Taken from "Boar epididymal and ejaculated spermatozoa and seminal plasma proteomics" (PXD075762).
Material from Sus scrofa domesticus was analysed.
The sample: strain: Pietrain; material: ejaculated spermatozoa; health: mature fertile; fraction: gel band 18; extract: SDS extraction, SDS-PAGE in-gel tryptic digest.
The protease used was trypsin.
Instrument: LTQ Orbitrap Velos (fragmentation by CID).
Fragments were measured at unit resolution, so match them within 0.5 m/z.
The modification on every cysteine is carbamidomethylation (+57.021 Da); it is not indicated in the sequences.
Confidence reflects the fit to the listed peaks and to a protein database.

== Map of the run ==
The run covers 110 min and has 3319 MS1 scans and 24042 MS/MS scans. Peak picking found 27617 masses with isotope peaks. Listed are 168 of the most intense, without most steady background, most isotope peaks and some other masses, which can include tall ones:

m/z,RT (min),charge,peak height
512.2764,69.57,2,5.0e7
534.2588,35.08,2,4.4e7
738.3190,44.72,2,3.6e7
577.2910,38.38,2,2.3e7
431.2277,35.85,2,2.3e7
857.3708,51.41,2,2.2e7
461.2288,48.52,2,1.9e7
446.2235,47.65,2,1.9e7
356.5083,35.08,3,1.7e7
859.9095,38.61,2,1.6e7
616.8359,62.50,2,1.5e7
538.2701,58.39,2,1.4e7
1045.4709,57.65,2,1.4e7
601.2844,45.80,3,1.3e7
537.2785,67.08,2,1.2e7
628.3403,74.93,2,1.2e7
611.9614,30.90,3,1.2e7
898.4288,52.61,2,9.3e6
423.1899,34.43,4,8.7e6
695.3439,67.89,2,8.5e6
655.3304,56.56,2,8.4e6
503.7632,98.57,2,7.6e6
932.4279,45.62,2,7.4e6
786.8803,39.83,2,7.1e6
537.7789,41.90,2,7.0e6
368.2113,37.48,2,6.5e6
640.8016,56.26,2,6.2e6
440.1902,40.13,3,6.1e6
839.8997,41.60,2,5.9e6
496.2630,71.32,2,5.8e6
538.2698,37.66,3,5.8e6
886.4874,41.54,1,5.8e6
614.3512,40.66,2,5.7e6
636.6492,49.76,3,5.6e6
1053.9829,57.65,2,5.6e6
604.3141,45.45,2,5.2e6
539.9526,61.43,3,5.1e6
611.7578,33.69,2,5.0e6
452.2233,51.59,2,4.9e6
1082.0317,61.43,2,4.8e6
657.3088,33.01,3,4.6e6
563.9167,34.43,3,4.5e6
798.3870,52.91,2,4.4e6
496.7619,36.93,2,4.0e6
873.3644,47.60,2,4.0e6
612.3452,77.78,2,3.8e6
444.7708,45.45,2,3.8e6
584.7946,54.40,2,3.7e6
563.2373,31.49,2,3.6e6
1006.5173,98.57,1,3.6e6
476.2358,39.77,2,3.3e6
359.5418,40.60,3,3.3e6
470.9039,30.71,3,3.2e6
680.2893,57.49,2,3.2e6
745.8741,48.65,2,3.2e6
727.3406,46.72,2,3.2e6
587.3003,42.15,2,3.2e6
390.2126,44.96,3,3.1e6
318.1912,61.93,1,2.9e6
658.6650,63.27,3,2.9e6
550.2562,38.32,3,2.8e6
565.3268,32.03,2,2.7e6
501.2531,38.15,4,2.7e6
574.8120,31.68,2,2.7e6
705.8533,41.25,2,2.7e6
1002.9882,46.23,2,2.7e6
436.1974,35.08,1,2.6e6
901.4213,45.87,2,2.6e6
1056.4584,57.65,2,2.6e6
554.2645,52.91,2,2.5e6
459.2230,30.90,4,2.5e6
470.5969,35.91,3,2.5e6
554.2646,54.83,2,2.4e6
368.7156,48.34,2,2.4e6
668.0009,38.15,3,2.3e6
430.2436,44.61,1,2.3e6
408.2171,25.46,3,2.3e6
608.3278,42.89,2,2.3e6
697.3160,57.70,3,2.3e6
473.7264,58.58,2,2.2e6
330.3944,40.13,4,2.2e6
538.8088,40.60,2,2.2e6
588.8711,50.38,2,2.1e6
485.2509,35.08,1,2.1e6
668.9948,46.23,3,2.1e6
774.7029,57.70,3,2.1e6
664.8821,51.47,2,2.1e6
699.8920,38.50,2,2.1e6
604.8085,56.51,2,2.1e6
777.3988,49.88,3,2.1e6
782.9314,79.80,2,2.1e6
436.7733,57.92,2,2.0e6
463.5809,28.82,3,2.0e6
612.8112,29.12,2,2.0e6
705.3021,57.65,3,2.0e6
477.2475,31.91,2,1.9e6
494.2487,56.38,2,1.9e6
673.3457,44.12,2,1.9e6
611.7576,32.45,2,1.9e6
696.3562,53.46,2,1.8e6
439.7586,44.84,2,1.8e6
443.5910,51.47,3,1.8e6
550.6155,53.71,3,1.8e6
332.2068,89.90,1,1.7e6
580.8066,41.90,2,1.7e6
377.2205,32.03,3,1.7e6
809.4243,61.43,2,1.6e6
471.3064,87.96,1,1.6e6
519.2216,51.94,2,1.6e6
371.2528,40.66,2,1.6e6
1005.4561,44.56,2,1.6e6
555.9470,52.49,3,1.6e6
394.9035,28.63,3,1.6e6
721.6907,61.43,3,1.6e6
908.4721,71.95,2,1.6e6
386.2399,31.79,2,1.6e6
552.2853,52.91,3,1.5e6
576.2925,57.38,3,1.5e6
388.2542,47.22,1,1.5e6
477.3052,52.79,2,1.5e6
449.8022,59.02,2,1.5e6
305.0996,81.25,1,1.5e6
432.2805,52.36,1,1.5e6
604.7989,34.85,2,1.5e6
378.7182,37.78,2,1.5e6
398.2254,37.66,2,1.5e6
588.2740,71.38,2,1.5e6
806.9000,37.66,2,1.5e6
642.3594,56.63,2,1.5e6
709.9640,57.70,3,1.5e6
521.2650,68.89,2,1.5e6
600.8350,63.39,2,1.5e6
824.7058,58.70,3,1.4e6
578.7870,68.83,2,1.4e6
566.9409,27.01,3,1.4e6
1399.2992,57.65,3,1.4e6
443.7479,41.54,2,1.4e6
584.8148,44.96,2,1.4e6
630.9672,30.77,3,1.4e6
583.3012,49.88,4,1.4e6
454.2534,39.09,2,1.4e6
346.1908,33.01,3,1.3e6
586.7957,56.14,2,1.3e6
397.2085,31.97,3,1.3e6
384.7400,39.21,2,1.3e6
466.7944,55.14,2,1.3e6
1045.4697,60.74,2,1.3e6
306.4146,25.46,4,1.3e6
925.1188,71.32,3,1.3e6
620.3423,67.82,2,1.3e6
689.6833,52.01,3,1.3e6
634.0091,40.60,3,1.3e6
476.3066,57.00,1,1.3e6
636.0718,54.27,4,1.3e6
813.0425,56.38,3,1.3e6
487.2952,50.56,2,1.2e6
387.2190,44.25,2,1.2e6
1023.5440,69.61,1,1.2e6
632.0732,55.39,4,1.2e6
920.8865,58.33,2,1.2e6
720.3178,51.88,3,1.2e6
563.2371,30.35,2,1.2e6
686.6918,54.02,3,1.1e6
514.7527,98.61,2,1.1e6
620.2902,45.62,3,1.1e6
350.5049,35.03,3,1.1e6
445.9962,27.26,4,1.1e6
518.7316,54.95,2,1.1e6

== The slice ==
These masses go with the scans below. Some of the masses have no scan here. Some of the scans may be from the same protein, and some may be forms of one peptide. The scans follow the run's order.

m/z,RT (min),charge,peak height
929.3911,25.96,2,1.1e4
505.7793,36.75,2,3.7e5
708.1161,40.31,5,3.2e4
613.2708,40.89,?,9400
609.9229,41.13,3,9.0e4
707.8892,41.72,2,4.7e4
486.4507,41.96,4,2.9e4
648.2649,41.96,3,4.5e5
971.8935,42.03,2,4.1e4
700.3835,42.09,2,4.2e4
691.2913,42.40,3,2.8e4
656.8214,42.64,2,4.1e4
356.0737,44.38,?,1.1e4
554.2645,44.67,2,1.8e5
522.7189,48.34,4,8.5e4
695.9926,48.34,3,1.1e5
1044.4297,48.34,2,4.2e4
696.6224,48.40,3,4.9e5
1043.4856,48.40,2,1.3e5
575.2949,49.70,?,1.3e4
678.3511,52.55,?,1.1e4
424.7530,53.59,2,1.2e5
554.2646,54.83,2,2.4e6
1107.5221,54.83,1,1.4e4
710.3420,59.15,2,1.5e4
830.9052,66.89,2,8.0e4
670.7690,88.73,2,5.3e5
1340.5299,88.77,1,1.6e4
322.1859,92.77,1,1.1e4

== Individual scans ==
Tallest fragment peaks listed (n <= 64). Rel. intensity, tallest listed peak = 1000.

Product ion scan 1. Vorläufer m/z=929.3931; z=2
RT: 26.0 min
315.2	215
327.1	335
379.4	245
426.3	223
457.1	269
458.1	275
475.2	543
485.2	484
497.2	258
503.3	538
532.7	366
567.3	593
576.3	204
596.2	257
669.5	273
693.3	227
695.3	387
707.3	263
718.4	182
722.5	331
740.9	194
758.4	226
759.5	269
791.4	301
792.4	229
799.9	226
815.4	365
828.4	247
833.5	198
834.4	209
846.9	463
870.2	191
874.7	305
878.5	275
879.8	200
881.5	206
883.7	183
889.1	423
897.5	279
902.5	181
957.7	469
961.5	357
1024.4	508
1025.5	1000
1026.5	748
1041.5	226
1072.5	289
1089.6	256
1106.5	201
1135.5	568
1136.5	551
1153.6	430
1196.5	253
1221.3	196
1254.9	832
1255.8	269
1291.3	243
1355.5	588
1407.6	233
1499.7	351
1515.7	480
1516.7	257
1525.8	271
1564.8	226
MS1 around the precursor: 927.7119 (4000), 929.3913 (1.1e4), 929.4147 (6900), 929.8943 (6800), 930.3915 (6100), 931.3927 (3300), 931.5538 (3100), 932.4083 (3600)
Proposed peptide: GEGVCTTQN(+0.98)SQQCM(+15.99)LK
Assignment confidence: uncertain, 50%
Close rivals: GEGVCTTQNSQ(+0.98)QCM(+15.99)LK, outside chance, 25%; GEGVCTTQ(+0.98)NSQQCM(+15.99)LK, outside chance, 10%
The doubt is over which residue is modified.
From: Acrosomal vesicle protein 1 (ACRV1, D3K5J6)
Ion assignments, taking the likeliest candidate: y8 1025.5 | y10 1254.9 | y8+i 1026.5 | y4 567.3 | y11 1355.5 | a5 475.2 | b5 503.3 | b5-H2O 485.2 | y12 1515.7 | y9 1153.6 | y5 695.3 | b8-H2O 815.4 | y11-H2O^2 669.5 | y10+i 1255.8 | y12+i 1516.7 | y12^2 758.4 | a4 315.2 | a6 576.3 | b8 833.5

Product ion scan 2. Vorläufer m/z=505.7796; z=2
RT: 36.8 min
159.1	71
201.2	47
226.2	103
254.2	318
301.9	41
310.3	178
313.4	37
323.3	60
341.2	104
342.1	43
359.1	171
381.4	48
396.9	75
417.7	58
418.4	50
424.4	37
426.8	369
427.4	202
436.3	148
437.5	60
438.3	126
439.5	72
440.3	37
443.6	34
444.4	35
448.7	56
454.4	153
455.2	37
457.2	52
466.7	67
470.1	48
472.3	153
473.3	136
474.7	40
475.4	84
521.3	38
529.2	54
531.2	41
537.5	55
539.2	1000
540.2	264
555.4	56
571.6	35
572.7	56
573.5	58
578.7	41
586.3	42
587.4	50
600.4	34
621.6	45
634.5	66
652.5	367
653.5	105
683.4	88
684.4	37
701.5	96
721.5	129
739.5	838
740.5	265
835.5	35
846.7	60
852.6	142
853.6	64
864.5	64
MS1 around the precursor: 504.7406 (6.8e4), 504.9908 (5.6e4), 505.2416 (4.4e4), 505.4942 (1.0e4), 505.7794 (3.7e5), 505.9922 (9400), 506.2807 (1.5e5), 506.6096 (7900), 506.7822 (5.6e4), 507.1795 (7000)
Proposed peptide: GTISLTQYK
Assignment confidence: secure, 99%
Close rivals: none
From: Pseudouridine synthase 7 (PUS7, A0A8D0SMS0)
Ion assignments: y4 539.2 | y6 739.5 | y7^2 426.8 | y5 652.5 | b3-H2O 254.2 | y6+i 740.5 | y4+i 540.2 | y2 310.3 | b4 359.1 | b5 472.3 | b5-H2O 454.4 | y7 852.6 | y6-H2O 721.5 | y3 438.3 | y5+i 653.5 | b4-H2O 341.2 | b7 701.5 | b7-H2O 683.4 | b2 159.1 | y5-H2O 634.5 | y7+i 853.6 | b8 864.5 | b6 573.5 | b6-H2O 555.4 | y4-H2O 521.3 | b5-H2O+i 455.2 | y7-NH3 835.5

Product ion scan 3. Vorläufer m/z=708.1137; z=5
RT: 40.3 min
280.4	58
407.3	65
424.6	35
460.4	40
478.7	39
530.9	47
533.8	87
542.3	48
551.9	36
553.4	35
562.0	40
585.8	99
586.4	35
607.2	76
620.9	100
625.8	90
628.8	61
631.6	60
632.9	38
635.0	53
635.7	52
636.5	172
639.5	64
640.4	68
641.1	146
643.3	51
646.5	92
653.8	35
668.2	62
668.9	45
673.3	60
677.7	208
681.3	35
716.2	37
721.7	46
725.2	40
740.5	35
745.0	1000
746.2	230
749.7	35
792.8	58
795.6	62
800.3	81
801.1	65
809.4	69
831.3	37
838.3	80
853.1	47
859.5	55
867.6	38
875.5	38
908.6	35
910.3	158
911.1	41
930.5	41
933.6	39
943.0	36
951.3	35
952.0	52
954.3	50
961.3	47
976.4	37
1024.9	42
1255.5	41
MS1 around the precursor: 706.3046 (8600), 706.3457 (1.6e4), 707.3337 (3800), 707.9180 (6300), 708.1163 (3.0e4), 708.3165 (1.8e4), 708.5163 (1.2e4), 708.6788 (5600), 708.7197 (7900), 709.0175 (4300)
Proposed peptide: GLAEGDHGFHVHQFGDN(+0.98)TQGCTSAGPHFNPESK
Assignment confidence: uncertain, 45%
Close rivals: GLAEGDHGFHVHQFGDNTQGCTSAGPHFNPESK via the M+1 peak, outside chance, 15%; GLAEGDHGFHVHQ(+0.98)FGDNTQGCTSAGPHFNPESK, outside chance, 10%; GLAEGDHGFHVHQFGDNTQ(+0.98)GCTSAGPHFNPESK, outside chance, 5%
From: Superoxide dismutase [Cu-Zn] (SOD1, P04178), if the peptide is right
Ion assignments, taking the likeliest candidate: y14^2 745.0 | y12^2 636.5 | b17^2 910.3 | b18^3 641.1 | y11^2 585.8 | y16^2 859.5 | b16^2 853.1 | b19^2 1024.9 | y4 460.4

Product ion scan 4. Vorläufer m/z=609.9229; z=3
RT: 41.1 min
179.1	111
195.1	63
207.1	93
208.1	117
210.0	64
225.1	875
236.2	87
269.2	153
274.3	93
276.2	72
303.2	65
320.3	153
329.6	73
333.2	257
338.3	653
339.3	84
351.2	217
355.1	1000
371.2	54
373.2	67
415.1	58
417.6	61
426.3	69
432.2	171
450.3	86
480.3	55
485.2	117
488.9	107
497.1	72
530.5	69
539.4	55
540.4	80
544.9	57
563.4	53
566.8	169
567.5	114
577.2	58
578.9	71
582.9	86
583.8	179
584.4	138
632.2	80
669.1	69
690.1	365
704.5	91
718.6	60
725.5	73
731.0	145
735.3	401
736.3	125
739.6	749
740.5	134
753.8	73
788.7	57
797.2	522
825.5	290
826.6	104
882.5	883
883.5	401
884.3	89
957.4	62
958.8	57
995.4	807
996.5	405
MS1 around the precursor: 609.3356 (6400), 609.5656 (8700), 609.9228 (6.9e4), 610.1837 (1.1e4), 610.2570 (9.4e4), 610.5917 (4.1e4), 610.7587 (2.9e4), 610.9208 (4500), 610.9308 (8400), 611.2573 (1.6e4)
Proposed peptide: HHCQGKDLTDWVDGC
Assignment confidence: secure, 99%
Close rivals: none
From: Sperm acrosome membrane-associated protein 3 (SPACA3, A0A8D0NQ40)
Ion assignments: b12^2 739.6 | b13^2 797.2 | b11^2 690.1 | b14^2 825.5 | y3 351.2 | b7^2 or y4-H2O 432.2 | y1 179.1 | b8^2 488.9 | y2 236.2 | y4 450.3 | b9^2 539.4 | b4 563.4

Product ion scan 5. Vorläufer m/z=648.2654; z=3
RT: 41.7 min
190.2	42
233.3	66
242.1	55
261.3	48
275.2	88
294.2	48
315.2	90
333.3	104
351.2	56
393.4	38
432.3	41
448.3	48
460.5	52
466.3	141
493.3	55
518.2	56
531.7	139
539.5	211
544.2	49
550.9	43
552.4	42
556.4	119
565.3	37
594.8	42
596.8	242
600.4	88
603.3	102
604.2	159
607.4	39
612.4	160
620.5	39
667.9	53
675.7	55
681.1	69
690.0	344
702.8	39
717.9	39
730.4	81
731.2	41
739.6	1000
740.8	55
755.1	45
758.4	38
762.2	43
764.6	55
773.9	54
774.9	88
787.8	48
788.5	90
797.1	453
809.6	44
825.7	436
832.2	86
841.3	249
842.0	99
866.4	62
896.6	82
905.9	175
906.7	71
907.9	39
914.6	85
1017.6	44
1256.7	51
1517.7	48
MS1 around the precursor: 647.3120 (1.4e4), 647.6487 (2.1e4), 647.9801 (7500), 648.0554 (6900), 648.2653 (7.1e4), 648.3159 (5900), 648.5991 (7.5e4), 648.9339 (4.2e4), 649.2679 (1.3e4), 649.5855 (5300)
Against scan 4, the neutral mass is about 115.03 Da heavier. The peaks in common include that scan's b9^2, b11^2, b12^2, b13^2 and b14^2. Shifted by that mass: that scan's y1 to 294.2 (y2 here), y2 to 351.2 (y3 here), y3 to 466.3 (y4 here), y4 to 565.3 (y5 here).
Proposed peptide: HHCQGKDLTDWVDGCD
Assignment confidence: secure, 99%
Close rivals: none
From: Sperm acrosome membrane-associated protein 3 (SPACA3, A0A8D0NQ40)
Ion assignments: b12^2 739.6 | b13^2 797.1 | b14^2 825.7 | b11^2 690.0 | b10^2 596.8 | b9^2 539.5 | b15^2 905.9 | b15^3 604.2 | y4 466.3 | b13^3 or y9-H2O^2 531.7 | b2 275.2 | b15-H2O^2 896.6 | b6-H2O or b12-H2O^2 730.4 | y7 866.4 | y3 351.2 | b13-H2O^2 787.8 | y2 294.2 | y13^2 755.1 | b7^2 432.3 | y5 565.3

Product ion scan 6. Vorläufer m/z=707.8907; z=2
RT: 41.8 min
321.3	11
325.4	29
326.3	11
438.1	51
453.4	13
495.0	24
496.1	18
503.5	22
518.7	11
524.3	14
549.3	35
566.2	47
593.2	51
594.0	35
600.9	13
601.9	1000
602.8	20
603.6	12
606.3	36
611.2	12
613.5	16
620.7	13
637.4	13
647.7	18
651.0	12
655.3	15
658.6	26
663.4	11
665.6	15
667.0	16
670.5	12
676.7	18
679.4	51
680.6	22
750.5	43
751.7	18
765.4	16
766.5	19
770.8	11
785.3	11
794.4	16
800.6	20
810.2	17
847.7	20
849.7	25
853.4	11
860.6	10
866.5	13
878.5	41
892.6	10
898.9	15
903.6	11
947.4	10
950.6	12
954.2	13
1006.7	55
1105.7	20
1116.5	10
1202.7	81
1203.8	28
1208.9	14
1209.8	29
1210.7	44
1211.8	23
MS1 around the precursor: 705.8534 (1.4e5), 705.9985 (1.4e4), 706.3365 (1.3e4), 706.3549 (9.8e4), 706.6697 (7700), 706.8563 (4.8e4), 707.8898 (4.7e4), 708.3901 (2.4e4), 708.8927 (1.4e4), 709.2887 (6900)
Proposed peptide: VIPVQQAIQM(+31.99)QK
Assignment confidence: probable, 85%
Close rivals: none
From: Uncharacterized protein (A0A8D0JYD7)
Ion assignments: y10^2 601.9 | y10 1202.7 | y8 1006.7 | y3 438.1 | y5 679.4 | y4 566.2 | y6 750.5 | y7 878.5 | y4-NH3 549.3 | y10+i 1203.8 | y11^2 658.6 | b8 849.7 | y6+i 751.7

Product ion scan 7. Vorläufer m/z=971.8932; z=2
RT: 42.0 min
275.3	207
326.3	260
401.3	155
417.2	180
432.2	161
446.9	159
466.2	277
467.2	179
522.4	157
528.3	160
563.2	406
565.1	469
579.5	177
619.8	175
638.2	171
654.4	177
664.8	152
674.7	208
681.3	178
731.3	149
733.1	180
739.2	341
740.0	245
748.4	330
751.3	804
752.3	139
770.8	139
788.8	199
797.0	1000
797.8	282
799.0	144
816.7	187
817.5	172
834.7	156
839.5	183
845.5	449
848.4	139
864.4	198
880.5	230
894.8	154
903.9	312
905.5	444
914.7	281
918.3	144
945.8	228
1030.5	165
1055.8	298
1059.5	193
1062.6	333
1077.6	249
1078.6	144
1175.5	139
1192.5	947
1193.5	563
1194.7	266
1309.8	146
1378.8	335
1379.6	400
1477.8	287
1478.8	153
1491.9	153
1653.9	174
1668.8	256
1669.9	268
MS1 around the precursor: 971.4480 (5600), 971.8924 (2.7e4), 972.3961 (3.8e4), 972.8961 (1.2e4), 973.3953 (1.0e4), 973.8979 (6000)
The same neutral mass as scan 5, at another charge and at about the same time. The peaks in common include that scan's b2, b13^2, b15^2, y4 and y5.
Proposed peptide: HHCQGKDLTDWVDGCD
Assignment confidence: secure, 99%
Close rivals: none
From: Sperm acrosome membrane-associated protein 3 (SPACA3, A0A8D0NQ40)
Ion assignments: b13^2 797.0 | b10 1192.5 | y6 751.3 | b10+i 1193.5 | y5 565.1 | b7-H2O 845.5 | b15^2 905.5 | b4 563.2 | b11 1378.8 | b6 748.4 | b12 1477.8 | y4 466.2 | y14+i 1669.9 | y14 1668.8 | b9 1077.6 | b2 275.3 | b9-H2O 1059.5 | b3-H2O 417.2 | b12+i 1478.8 | b6-NH3 731.3 | b9+i 1078.6 | b10-NH3 1175.5 | y6+i 752.3 | y7-H2O 848.4

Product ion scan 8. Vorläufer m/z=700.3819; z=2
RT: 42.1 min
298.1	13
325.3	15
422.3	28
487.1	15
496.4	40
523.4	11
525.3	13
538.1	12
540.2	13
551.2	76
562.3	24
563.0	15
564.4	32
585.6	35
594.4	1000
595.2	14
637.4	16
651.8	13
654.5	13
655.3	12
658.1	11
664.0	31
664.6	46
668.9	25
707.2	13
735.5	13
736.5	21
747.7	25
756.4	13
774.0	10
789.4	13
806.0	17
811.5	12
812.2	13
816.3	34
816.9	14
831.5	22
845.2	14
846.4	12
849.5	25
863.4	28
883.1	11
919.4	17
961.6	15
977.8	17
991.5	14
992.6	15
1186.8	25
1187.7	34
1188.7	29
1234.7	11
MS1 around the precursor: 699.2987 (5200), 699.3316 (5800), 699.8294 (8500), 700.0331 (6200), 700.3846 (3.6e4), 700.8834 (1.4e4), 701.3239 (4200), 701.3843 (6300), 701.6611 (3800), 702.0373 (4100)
Compared with scan 6, this peptide measures about 15.02 Da lighter. Recurring here: scan 6's b8. Shifted by that mass, divided by the ion's charge: scan 6's y4 to 551.2, y5 to 664.6, y7 to 863.4, y10 to 1187.7, y10^2 to 594.4.
Proposed peptide: VIPVQQAIQ(+0.98)M(+15.99)QK
Assignment confidence: favoured, 70%
Close rivals: VIPVQQAIQM(+15.99)Q(+0.98)K, outside chance, 25%
The doubt is over which residue is modified.
From: Uncharacterized protein (A0A8D0JYD7)
Ion assignments, taking the likeliest candidate: y10^2 594.4 | y4 551.2 | y5 664.6 | y8^2 496.4 | y10 1187.7 | y10+i 1188.7 | y3 422.3 | y7 863.4 | b8 849.5 | b8-H2O 831.5 | b7 736.5

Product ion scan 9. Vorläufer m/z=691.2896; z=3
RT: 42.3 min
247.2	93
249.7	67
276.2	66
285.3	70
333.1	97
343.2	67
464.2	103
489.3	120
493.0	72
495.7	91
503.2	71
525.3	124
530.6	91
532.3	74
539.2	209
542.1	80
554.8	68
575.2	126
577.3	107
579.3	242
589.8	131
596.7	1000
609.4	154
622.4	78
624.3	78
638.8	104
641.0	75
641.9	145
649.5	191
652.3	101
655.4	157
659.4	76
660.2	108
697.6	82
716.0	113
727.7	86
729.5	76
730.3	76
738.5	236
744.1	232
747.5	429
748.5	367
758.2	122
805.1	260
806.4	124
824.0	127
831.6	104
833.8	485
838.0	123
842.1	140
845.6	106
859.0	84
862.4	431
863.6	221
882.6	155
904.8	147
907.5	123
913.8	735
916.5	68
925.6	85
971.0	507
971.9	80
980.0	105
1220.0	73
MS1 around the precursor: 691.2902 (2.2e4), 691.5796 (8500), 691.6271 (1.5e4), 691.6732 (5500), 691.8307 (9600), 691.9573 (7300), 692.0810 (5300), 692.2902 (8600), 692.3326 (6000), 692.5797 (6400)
Proposed peptide: HHCQGKDLTDW(+15.99)VDGCDL
Assignment confidence: favoured, 75%
Close rivals: none
From: Sperm acrosome membrane-associated protein 3 (SPACA3, A0A8D0NQ40), if the peptide is right
Ion assignments: b10^2 596.7 | b15^2 913.8 | b16^2 971.0 | b14^2 833.8 | y7-H2O 862.4 | b12^2 747.5 | b13^2 805.1 | y5 579.3 | b12-H2O^2 738.5 | b7-H2O 845.6 | y4 464.2 | y2 247.2 | b6-H2O 730.3

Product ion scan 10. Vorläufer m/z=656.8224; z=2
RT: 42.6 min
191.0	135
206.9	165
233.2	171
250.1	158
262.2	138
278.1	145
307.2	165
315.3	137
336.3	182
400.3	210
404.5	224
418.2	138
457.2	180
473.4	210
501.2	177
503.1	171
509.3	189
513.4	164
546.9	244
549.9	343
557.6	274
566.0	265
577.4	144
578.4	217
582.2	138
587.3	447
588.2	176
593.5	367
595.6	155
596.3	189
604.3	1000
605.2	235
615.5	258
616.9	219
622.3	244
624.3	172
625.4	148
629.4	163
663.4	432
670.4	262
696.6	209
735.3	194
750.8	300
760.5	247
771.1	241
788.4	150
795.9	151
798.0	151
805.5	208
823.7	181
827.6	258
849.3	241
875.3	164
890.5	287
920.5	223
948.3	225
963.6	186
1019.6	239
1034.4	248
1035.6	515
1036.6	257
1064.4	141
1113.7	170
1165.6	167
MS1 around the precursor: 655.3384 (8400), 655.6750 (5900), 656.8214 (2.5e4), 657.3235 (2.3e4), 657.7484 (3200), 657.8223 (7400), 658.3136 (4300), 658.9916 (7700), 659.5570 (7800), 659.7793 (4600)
Proposed peptide: no confident match

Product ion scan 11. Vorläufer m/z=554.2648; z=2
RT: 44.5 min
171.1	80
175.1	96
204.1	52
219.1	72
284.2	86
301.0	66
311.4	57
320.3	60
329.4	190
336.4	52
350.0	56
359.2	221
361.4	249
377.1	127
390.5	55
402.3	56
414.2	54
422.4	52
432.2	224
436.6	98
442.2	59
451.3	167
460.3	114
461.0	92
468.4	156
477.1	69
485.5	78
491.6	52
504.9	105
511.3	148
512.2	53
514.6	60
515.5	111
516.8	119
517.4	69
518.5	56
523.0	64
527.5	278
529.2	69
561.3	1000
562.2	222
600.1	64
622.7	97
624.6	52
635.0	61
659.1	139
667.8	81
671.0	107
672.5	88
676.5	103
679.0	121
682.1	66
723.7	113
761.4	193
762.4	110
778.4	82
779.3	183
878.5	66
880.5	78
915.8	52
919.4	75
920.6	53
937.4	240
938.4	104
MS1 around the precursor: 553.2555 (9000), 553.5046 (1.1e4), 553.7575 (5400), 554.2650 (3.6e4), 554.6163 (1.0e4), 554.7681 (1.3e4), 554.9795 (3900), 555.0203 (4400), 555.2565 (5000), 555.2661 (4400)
Proposed peptide: GLGTW(+31.99)EAWR
Assignment confidence: probable, 90%
Close rivals: none
From: Sperm acrosome membrane-associated protein 3 (SPACA3, A0A8D0NQ40)
Ion assignments: y4 561.3 | y7 937.4 | y3 432.2 | y4+i 562.2 | y5 779.3 | y7+i 938.4 | y1 175.1 | b2 171.1 | y6 880.5 | y7-H2O 919.4 | b5-H2O 529.2 | y3-H2O 414.2 | y7-H2O+i 920.6

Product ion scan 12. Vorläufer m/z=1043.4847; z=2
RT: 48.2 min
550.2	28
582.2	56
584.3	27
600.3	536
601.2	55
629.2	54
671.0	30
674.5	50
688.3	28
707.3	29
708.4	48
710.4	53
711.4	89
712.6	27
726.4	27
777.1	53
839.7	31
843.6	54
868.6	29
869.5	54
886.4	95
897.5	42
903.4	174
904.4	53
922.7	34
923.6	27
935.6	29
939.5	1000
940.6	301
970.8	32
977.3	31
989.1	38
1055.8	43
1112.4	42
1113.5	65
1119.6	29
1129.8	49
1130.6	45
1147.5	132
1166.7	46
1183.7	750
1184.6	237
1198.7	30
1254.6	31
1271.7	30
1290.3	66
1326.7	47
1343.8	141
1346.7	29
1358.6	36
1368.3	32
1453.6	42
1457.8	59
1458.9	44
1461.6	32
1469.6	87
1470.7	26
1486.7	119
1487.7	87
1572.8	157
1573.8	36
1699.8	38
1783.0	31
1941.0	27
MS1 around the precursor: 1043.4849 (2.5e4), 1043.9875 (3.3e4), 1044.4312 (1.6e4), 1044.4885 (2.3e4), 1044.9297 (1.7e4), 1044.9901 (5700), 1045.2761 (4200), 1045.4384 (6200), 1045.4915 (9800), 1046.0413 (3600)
Proposed peptide: SQANLDNCPFPNQPDLQK
Assignment confidence: secure, 99%
Close rivals: none
From: Cystatin C (CST3, A0A8D1FEU4)
Ion assignments: y8 939.5 | y10 1183.7 | y5 600.3 | y8+i 940.6 | y10+i 1184.6 | b8 903.4 | y13 1572.8 | y11 1343.8 | b10 1147.5 | b13 1486.7 | b8-NH3 886.4 | y6-NH3 711.4 | b13+i 1487.7 | b13-NH3 1469.6 | y12 1457.8 | y5+i 601.2 | y14^2 843.6 | b6 629.2 | y6-H2O 710.4 | b8+i 904.4 | y11-NH3 1326.7 | y10-NH3 1166.7 | y12+i 1458.9 | y13+i 1573.8 | b12 1358.6 | a10 1119.6 | b7-NH3 726.4 | y6-NH3+i 712.6 | b13-NH3+i 1470.7

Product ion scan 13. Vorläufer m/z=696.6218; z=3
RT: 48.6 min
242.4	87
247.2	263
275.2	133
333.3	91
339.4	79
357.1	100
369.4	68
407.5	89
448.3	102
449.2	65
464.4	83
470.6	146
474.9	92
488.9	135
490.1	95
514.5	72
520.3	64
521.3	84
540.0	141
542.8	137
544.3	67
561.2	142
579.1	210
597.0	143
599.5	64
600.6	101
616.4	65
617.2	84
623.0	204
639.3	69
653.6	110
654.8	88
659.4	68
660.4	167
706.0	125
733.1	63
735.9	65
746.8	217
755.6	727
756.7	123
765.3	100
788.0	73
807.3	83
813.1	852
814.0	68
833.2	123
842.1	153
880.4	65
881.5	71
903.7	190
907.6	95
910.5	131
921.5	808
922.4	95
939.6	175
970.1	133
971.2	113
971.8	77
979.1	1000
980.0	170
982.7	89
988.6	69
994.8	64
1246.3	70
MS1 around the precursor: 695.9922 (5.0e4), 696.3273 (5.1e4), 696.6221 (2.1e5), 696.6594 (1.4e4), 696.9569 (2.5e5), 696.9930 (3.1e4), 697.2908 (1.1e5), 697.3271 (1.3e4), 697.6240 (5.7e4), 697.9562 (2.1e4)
Proposed peptide: HHCQGKDLTDW(+31.99)VDGCDL
Assignment confidence: probable, 90%
Close rivals: none
From: Sperm acrosome membrane-associated protein 3 (SPACA3, A0A8D0NQ40)
Ion assignments: b16^2 979.1 | b13^2 813.1 | b15^2 921.5 | b12^2 755.6 | y2 247.2 | y5 579.1 | y6-H2O 660.4 | b10^2 597.0 | y5-H2O 561.2 | b8^2 488.9 | b2 275.2 | b16-H2O^2 970.1 | b11^2 706.0 | y15^2 907.6 | y4 464.4

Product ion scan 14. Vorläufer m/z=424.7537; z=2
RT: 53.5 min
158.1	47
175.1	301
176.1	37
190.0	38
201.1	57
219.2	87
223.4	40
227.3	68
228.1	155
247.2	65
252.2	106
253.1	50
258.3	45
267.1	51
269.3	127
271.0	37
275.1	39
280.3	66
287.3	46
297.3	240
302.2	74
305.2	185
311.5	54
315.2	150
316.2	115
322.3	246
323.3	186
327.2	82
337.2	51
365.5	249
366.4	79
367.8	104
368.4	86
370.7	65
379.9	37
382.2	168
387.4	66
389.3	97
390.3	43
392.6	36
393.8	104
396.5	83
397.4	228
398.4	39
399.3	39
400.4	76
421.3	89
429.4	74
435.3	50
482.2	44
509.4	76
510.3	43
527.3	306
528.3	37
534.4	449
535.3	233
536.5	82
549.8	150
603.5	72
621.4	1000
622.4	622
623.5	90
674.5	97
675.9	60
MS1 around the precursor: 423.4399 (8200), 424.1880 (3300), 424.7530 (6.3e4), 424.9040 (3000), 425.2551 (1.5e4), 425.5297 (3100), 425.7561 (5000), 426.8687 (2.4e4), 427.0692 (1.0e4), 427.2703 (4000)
Proposed peptide: NLSVIFR
Assignment confidence: probable, 95%
Close rivals: none
From: Angiotensin-converting enzyme (LOC100515049, A0A5G2RC85)
Ion assignments: y5 621.4 | y4 534.4 | b5 527.3 | y1 175.1 | y2 322.3 | b3-H2O 297.3 | y2-NH3 305.2 | b2 228.1 | b3 315.2 | y6^2 367.8 | b6 674.5 | y5-H2O 603.5 | y3 435.3 | y1-NH3 158.1 | b5+i 528.3

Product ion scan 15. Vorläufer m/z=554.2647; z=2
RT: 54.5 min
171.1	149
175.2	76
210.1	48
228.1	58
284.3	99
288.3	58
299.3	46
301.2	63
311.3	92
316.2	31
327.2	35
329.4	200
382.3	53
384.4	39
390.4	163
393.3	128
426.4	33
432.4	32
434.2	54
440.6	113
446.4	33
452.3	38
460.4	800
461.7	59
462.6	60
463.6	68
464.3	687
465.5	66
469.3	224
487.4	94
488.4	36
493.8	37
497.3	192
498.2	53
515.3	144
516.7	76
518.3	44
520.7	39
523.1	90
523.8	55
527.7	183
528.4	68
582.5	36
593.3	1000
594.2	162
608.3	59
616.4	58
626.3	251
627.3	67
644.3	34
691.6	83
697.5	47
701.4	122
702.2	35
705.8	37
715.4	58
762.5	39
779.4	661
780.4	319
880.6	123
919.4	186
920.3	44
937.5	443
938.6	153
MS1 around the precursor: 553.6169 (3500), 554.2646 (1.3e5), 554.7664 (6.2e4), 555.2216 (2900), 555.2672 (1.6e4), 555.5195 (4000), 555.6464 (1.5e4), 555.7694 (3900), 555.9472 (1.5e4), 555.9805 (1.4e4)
Same precursor as scan 11, but 10 min later. A modification may sit on another residue here, which would move the fragments between the two sites. Shared peaks include scan 11's b2, y1, y5, y6 and y7.
Proposed peptide: GLGTWEAW(+31.99)R
Assignment confidence: probable, 90%
Close rivals: none
From: Sperm acrosome membrane-associated protein 3 (SPACA3, A0A8D0NQ40)
Ion assignments: y4 593.3 | y7-H2O^2 460.4 | y3 464.3 | y5 779.4 | y7 937.5 | y5+i 780.4 | b6-H2O 626.3 | y7^2 469.3 | b4 329.4 | b5-H2O 497.3 | y7-H2O 919.4 | y5^2 390.4 | y4+i 594.2 | y7+i 938.6 | b2 171.1 | b5 515.3 | y2 393.3 | y6 880.6 | a5 487.4 | b4-H2O 311.3 | y1 175.2 | b6-H2O+i 627.3 | y3+i 465.5 | b3 228.1 | b7 715.4 | b5-H2O+i 498.2 | b7-H2O 697.5 | y7-H2O+i 920.3 | y5-NH3 762.5 | b6 644.3 | y3-H2O 446.4

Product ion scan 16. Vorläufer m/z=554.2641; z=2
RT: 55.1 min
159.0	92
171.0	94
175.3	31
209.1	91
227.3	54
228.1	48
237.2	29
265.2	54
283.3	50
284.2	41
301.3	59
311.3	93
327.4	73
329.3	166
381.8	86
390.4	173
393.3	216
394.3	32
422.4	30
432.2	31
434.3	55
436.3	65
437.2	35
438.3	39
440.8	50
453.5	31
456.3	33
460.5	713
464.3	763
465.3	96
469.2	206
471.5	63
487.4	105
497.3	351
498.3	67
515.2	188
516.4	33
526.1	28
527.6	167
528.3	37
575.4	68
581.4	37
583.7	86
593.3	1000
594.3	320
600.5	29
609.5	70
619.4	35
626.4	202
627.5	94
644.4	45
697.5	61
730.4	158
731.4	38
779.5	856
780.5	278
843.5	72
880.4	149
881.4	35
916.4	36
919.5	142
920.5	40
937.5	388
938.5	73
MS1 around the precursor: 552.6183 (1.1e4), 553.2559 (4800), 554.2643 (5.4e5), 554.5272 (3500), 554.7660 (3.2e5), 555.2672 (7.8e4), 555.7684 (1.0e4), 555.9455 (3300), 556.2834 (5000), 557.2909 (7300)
The same precursor as scan 15. Recurring here: that scan's y2, y3, y4, y5, y5^2, y6, y7 and y7^2.
Proposed peptide: GLGTWEAW(+31.99)R
Assignment confidence: probable, 90%
Close rivals: none
From: Sperm acrosome membrane-associated protein 3 (SPACA3, A0A8D0NQ40)
Ion assignments: y4 593.3 | y5 779.5 | y3 464.3 | y7-H2O^2 460.5 | y7 937.5 | b5-H2O 497.3 | y4+i 594.3 | y5+i 780.5 | y2 393.3 | y7^2 469.2 | b6-H2O 626.4 | b5 515.2 | y5^2 390.4 | b4 329.3 | y6 880.4 | y7-H2O 919.5 | y3+i 465.3 | b6-H2O+i 627.5 | b4-H2O 311.3 | immonium W 159.0 | y7+i 938.5 | y4-H2O 575.4 | b5-H2O+i 498.3 | b7-H2O 697.5 | y6^2 440.8 | b6 644.4 | y6+i 881.4 | b5+i 516.4 | y2+i 394.3 | y1 175.3

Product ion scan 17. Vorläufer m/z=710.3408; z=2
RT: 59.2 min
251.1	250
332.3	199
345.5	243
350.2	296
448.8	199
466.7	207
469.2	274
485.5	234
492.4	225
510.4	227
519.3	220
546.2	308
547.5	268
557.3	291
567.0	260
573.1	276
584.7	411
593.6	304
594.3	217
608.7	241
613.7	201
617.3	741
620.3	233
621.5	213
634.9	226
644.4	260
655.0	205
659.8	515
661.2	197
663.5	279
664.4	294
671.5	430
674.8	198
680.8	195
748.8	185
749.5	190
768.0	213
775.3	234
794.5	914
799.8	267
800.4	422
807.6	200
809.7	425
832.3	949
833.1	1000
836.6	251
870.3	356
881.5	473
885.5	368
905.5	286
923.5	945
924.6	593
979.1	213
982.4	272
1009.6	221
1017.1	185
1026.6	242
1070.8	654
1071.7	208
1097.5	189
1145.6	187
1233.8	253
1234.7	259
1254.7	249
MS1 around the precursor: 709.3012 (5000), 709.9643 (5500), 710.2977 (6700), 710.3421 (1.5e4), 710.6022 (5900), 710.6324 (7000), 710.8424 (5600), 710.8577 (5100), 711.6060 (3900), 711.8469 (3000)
Proposed peptide: VSYFSEW(+31.99)ITQK
Assignment confidence: probable, 85%
Close rivals: none
From: tryptase (LOC100515176, A0A8D1JED9)
Ion assignments: y7 923.5 | y9^2 617.3 | y8 1070.8 | y7+i 924.6 | b3 350.2 | y7-H2O 905.5 | y9 1233.8 | y6 836.6 | b8-H2O 1026.6 | y8+i 1071.7 | b3-H2O 332.3 | y10^2 661.2 | b9 1145.6

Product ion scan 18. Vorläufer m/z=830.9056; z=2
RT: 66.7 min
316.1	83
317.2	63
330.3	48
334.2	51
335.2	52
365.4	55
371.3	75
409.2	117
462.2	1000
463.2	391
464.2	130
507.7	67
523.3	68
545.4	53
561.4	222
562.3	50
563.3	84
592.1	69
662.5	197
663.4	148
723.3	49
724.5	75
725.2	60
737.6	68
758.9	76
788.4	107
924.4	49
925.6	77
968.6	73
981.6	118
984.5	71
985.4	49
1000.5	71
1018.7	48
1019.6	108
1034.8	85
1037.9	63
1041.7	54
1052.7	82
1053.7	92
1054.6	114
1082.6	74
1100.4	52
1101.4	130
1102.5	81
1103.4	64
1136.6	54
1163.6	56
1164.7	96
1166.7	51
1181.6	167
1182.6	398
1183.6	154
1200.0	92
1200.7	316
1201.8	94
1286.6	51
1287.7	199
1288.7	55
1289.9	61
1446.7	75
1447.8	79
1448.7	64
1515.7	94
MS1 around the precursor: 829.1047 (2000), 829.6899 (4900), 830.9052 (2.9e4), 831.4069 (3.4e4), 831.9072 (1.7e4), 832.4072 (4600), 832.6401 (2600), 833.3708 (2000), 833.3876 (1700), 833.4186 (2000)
Proposed peptide: TLCSFQVYTVPW(+31.99)K
Assignment confidence: probable, 85%
Close rivals: none
From: Cystatin C (CST3, A0A8D1FEU4)
Ion assignments: b4 or y3 462.2 | b10-NH3 or y9-NH3 1182.6 | y4 561.4 | y5 662.5 | b10-H2O or y9-H2O 1181.6 | b8-H2O 981.6 | y9 or b10 1200.0 | y8-H2O 1034.8 | y8 1052.7 | y11+i 1447.8 | y11 1446.7 | b9-H2O 1082.6 | b6 737.6 | y2 365.4 | b9 1100.4 | y10 1286.6 | y4+i 562.3

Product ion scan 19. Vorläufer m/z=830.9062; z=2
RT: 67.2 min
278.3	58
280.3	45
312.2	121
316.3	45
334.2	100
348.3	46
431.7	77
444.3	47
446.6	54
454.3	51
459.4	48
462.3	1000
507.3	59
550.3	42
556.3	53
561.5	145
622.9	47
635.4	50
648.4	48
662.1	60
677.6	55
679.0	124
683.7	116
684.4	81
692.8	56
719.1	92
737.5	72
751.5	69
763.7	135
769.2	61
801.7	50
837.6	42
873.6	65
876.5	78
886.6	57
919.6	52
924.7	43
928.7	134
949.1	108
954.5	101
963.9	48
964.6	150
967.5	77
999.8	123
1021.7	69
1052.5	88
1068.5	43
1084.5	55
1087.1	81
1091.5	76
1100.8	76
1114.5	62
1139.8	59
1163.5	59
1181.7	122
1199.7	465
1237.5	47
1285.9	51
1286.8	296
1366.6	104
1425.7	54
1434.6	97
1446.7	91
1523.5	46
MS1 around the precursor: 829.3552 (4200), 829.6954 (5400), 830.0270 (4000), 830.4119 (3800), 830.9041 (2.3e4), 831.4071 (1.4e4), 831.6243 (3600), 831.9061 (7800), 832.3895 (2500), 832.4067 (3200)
The same precursor as scan 18 and at about the same time. The peaks in common include that scan's b6, y4, y8, y10 and y11.
Proposed peptide: TLCSFQVYTVPW(+31.99)K
Assignment confidence: probable, 85%
Close rivals: none
From: Cystatin C (CST3, A0A8D1FEU4)
Ion assignments: y3 or b4 462.3 | y9 1199.7 | y10 1286.8 | y4 561.5 | b8 999.8 | b10-H2O 1181.7 | y11 1446.7 | y8 1052.5 | b6 737.5 | y2-NH3 348.3 | y7 924.7

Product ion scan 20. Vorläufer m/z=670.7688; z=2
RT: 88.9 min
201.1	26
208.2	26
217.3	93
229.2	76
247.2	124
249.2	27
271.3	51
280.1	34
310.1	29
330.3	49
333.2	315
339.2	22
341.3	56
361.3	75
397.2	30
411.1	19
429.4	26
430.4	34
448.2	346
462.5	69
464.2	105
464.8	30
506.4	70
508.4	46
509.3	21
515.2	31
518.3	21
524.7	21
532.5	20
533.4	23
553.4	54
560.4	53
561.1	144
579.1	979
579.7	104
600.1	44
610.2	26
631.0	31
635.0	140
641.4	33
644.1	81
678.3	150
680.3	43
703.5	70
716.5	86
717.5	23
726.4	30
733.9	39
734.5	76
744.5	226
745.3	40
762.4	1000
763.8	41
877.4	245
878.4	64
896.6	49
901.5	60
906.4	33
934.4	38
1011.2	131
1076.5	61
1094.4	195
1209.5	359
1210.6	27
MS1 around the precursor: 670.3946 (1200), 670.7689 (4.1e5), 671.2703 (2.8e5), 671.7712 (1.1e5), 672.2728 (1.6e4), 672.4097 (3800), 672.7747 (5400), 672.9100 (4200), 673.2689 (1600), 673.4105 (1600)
Against scan 13, this peptide measures about 747.32 Da lighter. Shared peaks include scan 13's y2, y4 and y5.
Proposed peptide: DLTDW(+31.99)VDGCDL
Assignment confidence: probable, 90%
Close rivals: none
From: Sperm acrosome membrane-associated protein 3 (SPACA3, A0A8D0NQ40)
Ion assignments: b6 762.4 | y5 579.1 | b10 1209.5 | b7 877.4 | b6-H2O 744.5 | b9 1094.4 | y6 678.3 | y8 1011.2 | y2 247.2 | y4 464.2 | b9-H2O 1076.5 | b3 330.3 | b6-H2O+i 745.3 | b8 934.4 | b10+i 1210.6 | a2 201.1

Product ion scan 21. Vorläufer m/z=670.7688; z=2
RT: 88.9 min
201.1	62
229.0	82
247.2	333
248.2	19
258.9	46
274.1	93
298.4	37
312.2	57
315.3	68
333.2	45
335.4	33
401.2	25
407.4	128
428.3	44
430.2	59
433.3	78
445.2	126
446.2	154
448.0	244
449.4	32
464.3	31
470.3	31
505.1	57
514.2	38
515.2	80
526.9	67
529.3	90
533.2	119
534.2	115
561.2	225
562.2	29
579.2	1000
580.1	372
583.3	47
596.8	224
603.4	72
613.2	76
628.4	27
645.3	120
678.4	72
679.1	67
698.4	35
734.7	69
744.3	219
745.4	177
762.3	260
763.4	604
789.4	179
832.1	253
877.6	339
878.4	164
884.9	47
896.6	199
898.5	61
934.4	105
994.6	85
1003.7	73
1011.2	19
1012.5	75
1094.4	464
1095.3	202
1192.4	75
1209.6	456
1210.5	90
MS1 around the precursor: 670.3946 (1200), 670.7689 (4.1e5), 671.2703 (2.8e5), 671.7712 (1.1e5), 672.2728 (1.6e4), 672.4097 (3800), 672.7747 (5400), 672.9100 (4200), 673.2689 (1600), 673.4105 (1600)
Same precursor as scan 20 and at about the same time. The peaks in common include scan 20's b7, b8, b9, b10, y2, y4, y5 and y6.
Proposed peptide: DLTDW(+31.99)VDGCDL
Assignment confidence: probable, 90%
Close rivals: none
From: Sperm acrosome membrane-associated protein 3 (SPACA3, A0A8D0NQ40)
Ion assignments: y5 579.2 | b9 1094.4 | b10 1209.6 | y5+i 580.1 | b7 877.6 | y2 247.2 | b6 762.3 | y5-H2O 561.2 | b6-H2O 744.3 | b9+i 1095.3 | y7 896.6 | y7-H2O 878.4 | y4-H2O 446.2 | y3 407.4 | b4 445.2 | b5-H2O 645.3 | b8 934.4 | b10+i 1210.5 | b2 229.0 | y6 678.4 | a2 201.1 | b3-H2O 312.2 | y4 464.3 | y5-H2O+i 562.2

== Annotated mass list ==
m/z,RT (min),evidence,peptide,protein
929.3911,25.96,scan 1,GEGVCTTQN(+0.98)SQQCM(+15.99)LK (site uncertain),ACRV1
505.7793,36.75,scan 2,GTISLTQYK,PUS7
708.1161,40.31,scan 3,GLAEGDHGFHVHQFGDN(+0.98)TQGCTSAGPHFNPESK (only a guess),"SOD1, if the peptide is right"
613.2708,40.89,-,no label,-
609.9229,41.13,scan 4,HHCQGKDLTDWVDGC,SPACA3
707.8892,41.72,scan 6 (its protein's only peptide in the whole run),VIPVQQAIQM(+31.99)QK,Uncharacterized protein (A0A8D0JYD7) (rests on one peptide)
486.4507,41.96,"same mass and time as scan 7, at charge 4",HHCQGKDLTDWVDGCD,SPACA3
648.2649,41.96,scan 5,HHCQGKDLTDWVDGCD,SPACA3
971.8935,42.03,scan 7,HHCQGKDLTDWVDGCD,SPACA3
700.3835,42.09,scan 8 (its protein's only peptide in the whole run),VIPVQQAIQ(+0.98)M(+15.99)QK (site uncertain),Uncharacterized protein (A0A8D0JYD7) (rests on one peptide)
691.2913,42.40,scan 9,HHCQGKDLTDW(+15.99)VDGCDL (uncertain),"SPACA3, if the peptide is right"
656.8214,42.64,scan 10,no label,-
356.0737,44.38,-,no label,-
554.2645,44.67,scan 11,GLGTW(+31.99)EAWR,SPACA3
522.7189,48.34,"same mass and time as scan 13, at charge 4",HHCQGKDLTDW(+31.99)VDGCDL,SPACA3
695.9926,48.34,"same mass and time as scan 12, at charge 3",SQANLDNCPFPNQPDLQK,CST3
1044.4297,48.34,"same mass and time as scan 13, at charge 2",HHCQGKDLTDW(+31.99)VDGCDL,SPACA3
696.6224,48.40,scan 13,HHCQGKDLTDW(+31.99)VDGCDL,SPACA3
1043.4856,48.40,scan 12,SQANLDNCPFPNQPDLQK,CST3
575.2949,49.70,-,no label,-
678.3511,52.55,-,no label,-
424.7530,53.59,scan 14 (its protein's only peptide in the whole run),NLSVIFR,Angiotensin-converting enzyme (A0A5G2RC85) (rests on one peptide)
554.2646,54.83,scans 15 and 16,GLGTWEAW(+31.99)R,SPACA3
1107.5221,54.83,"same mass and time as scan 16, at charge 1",GLGTWEAW(+31.99)R,SPACA3
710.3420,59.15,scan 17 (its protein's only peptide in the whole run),VSYFSEW(+31.99)ITQK,tryptase (A0A8D1JED9) (rests on one peptide)
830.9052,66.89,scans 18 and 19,TLCSFQVYTVPW(+31.99)K,CST3
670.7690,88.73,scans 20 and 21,DLTDW(+31.99)VDGCDL,SPACA3
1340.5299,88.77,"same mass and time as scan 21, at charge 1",DLTDW(+31.99)VDGCDL,SPACA3
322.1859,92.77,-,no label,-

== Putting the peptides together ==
- Scans 4, 5, 7, 11, 13, 15, 16, 20 and 21: 5 peptides of Sperm acrosome membrane-associated protein 3 (SPACA3, A0A8D0NQ40). These scans cover residues 138-163 of its 163 residues. Scan 9 may belong here too.
- Scans 12, 18 and 19: 2 peptides of Cystatin C (CST3, A0A8D1FEU4). These scans cover residues 151-168 and 170-182 of its 195 residues.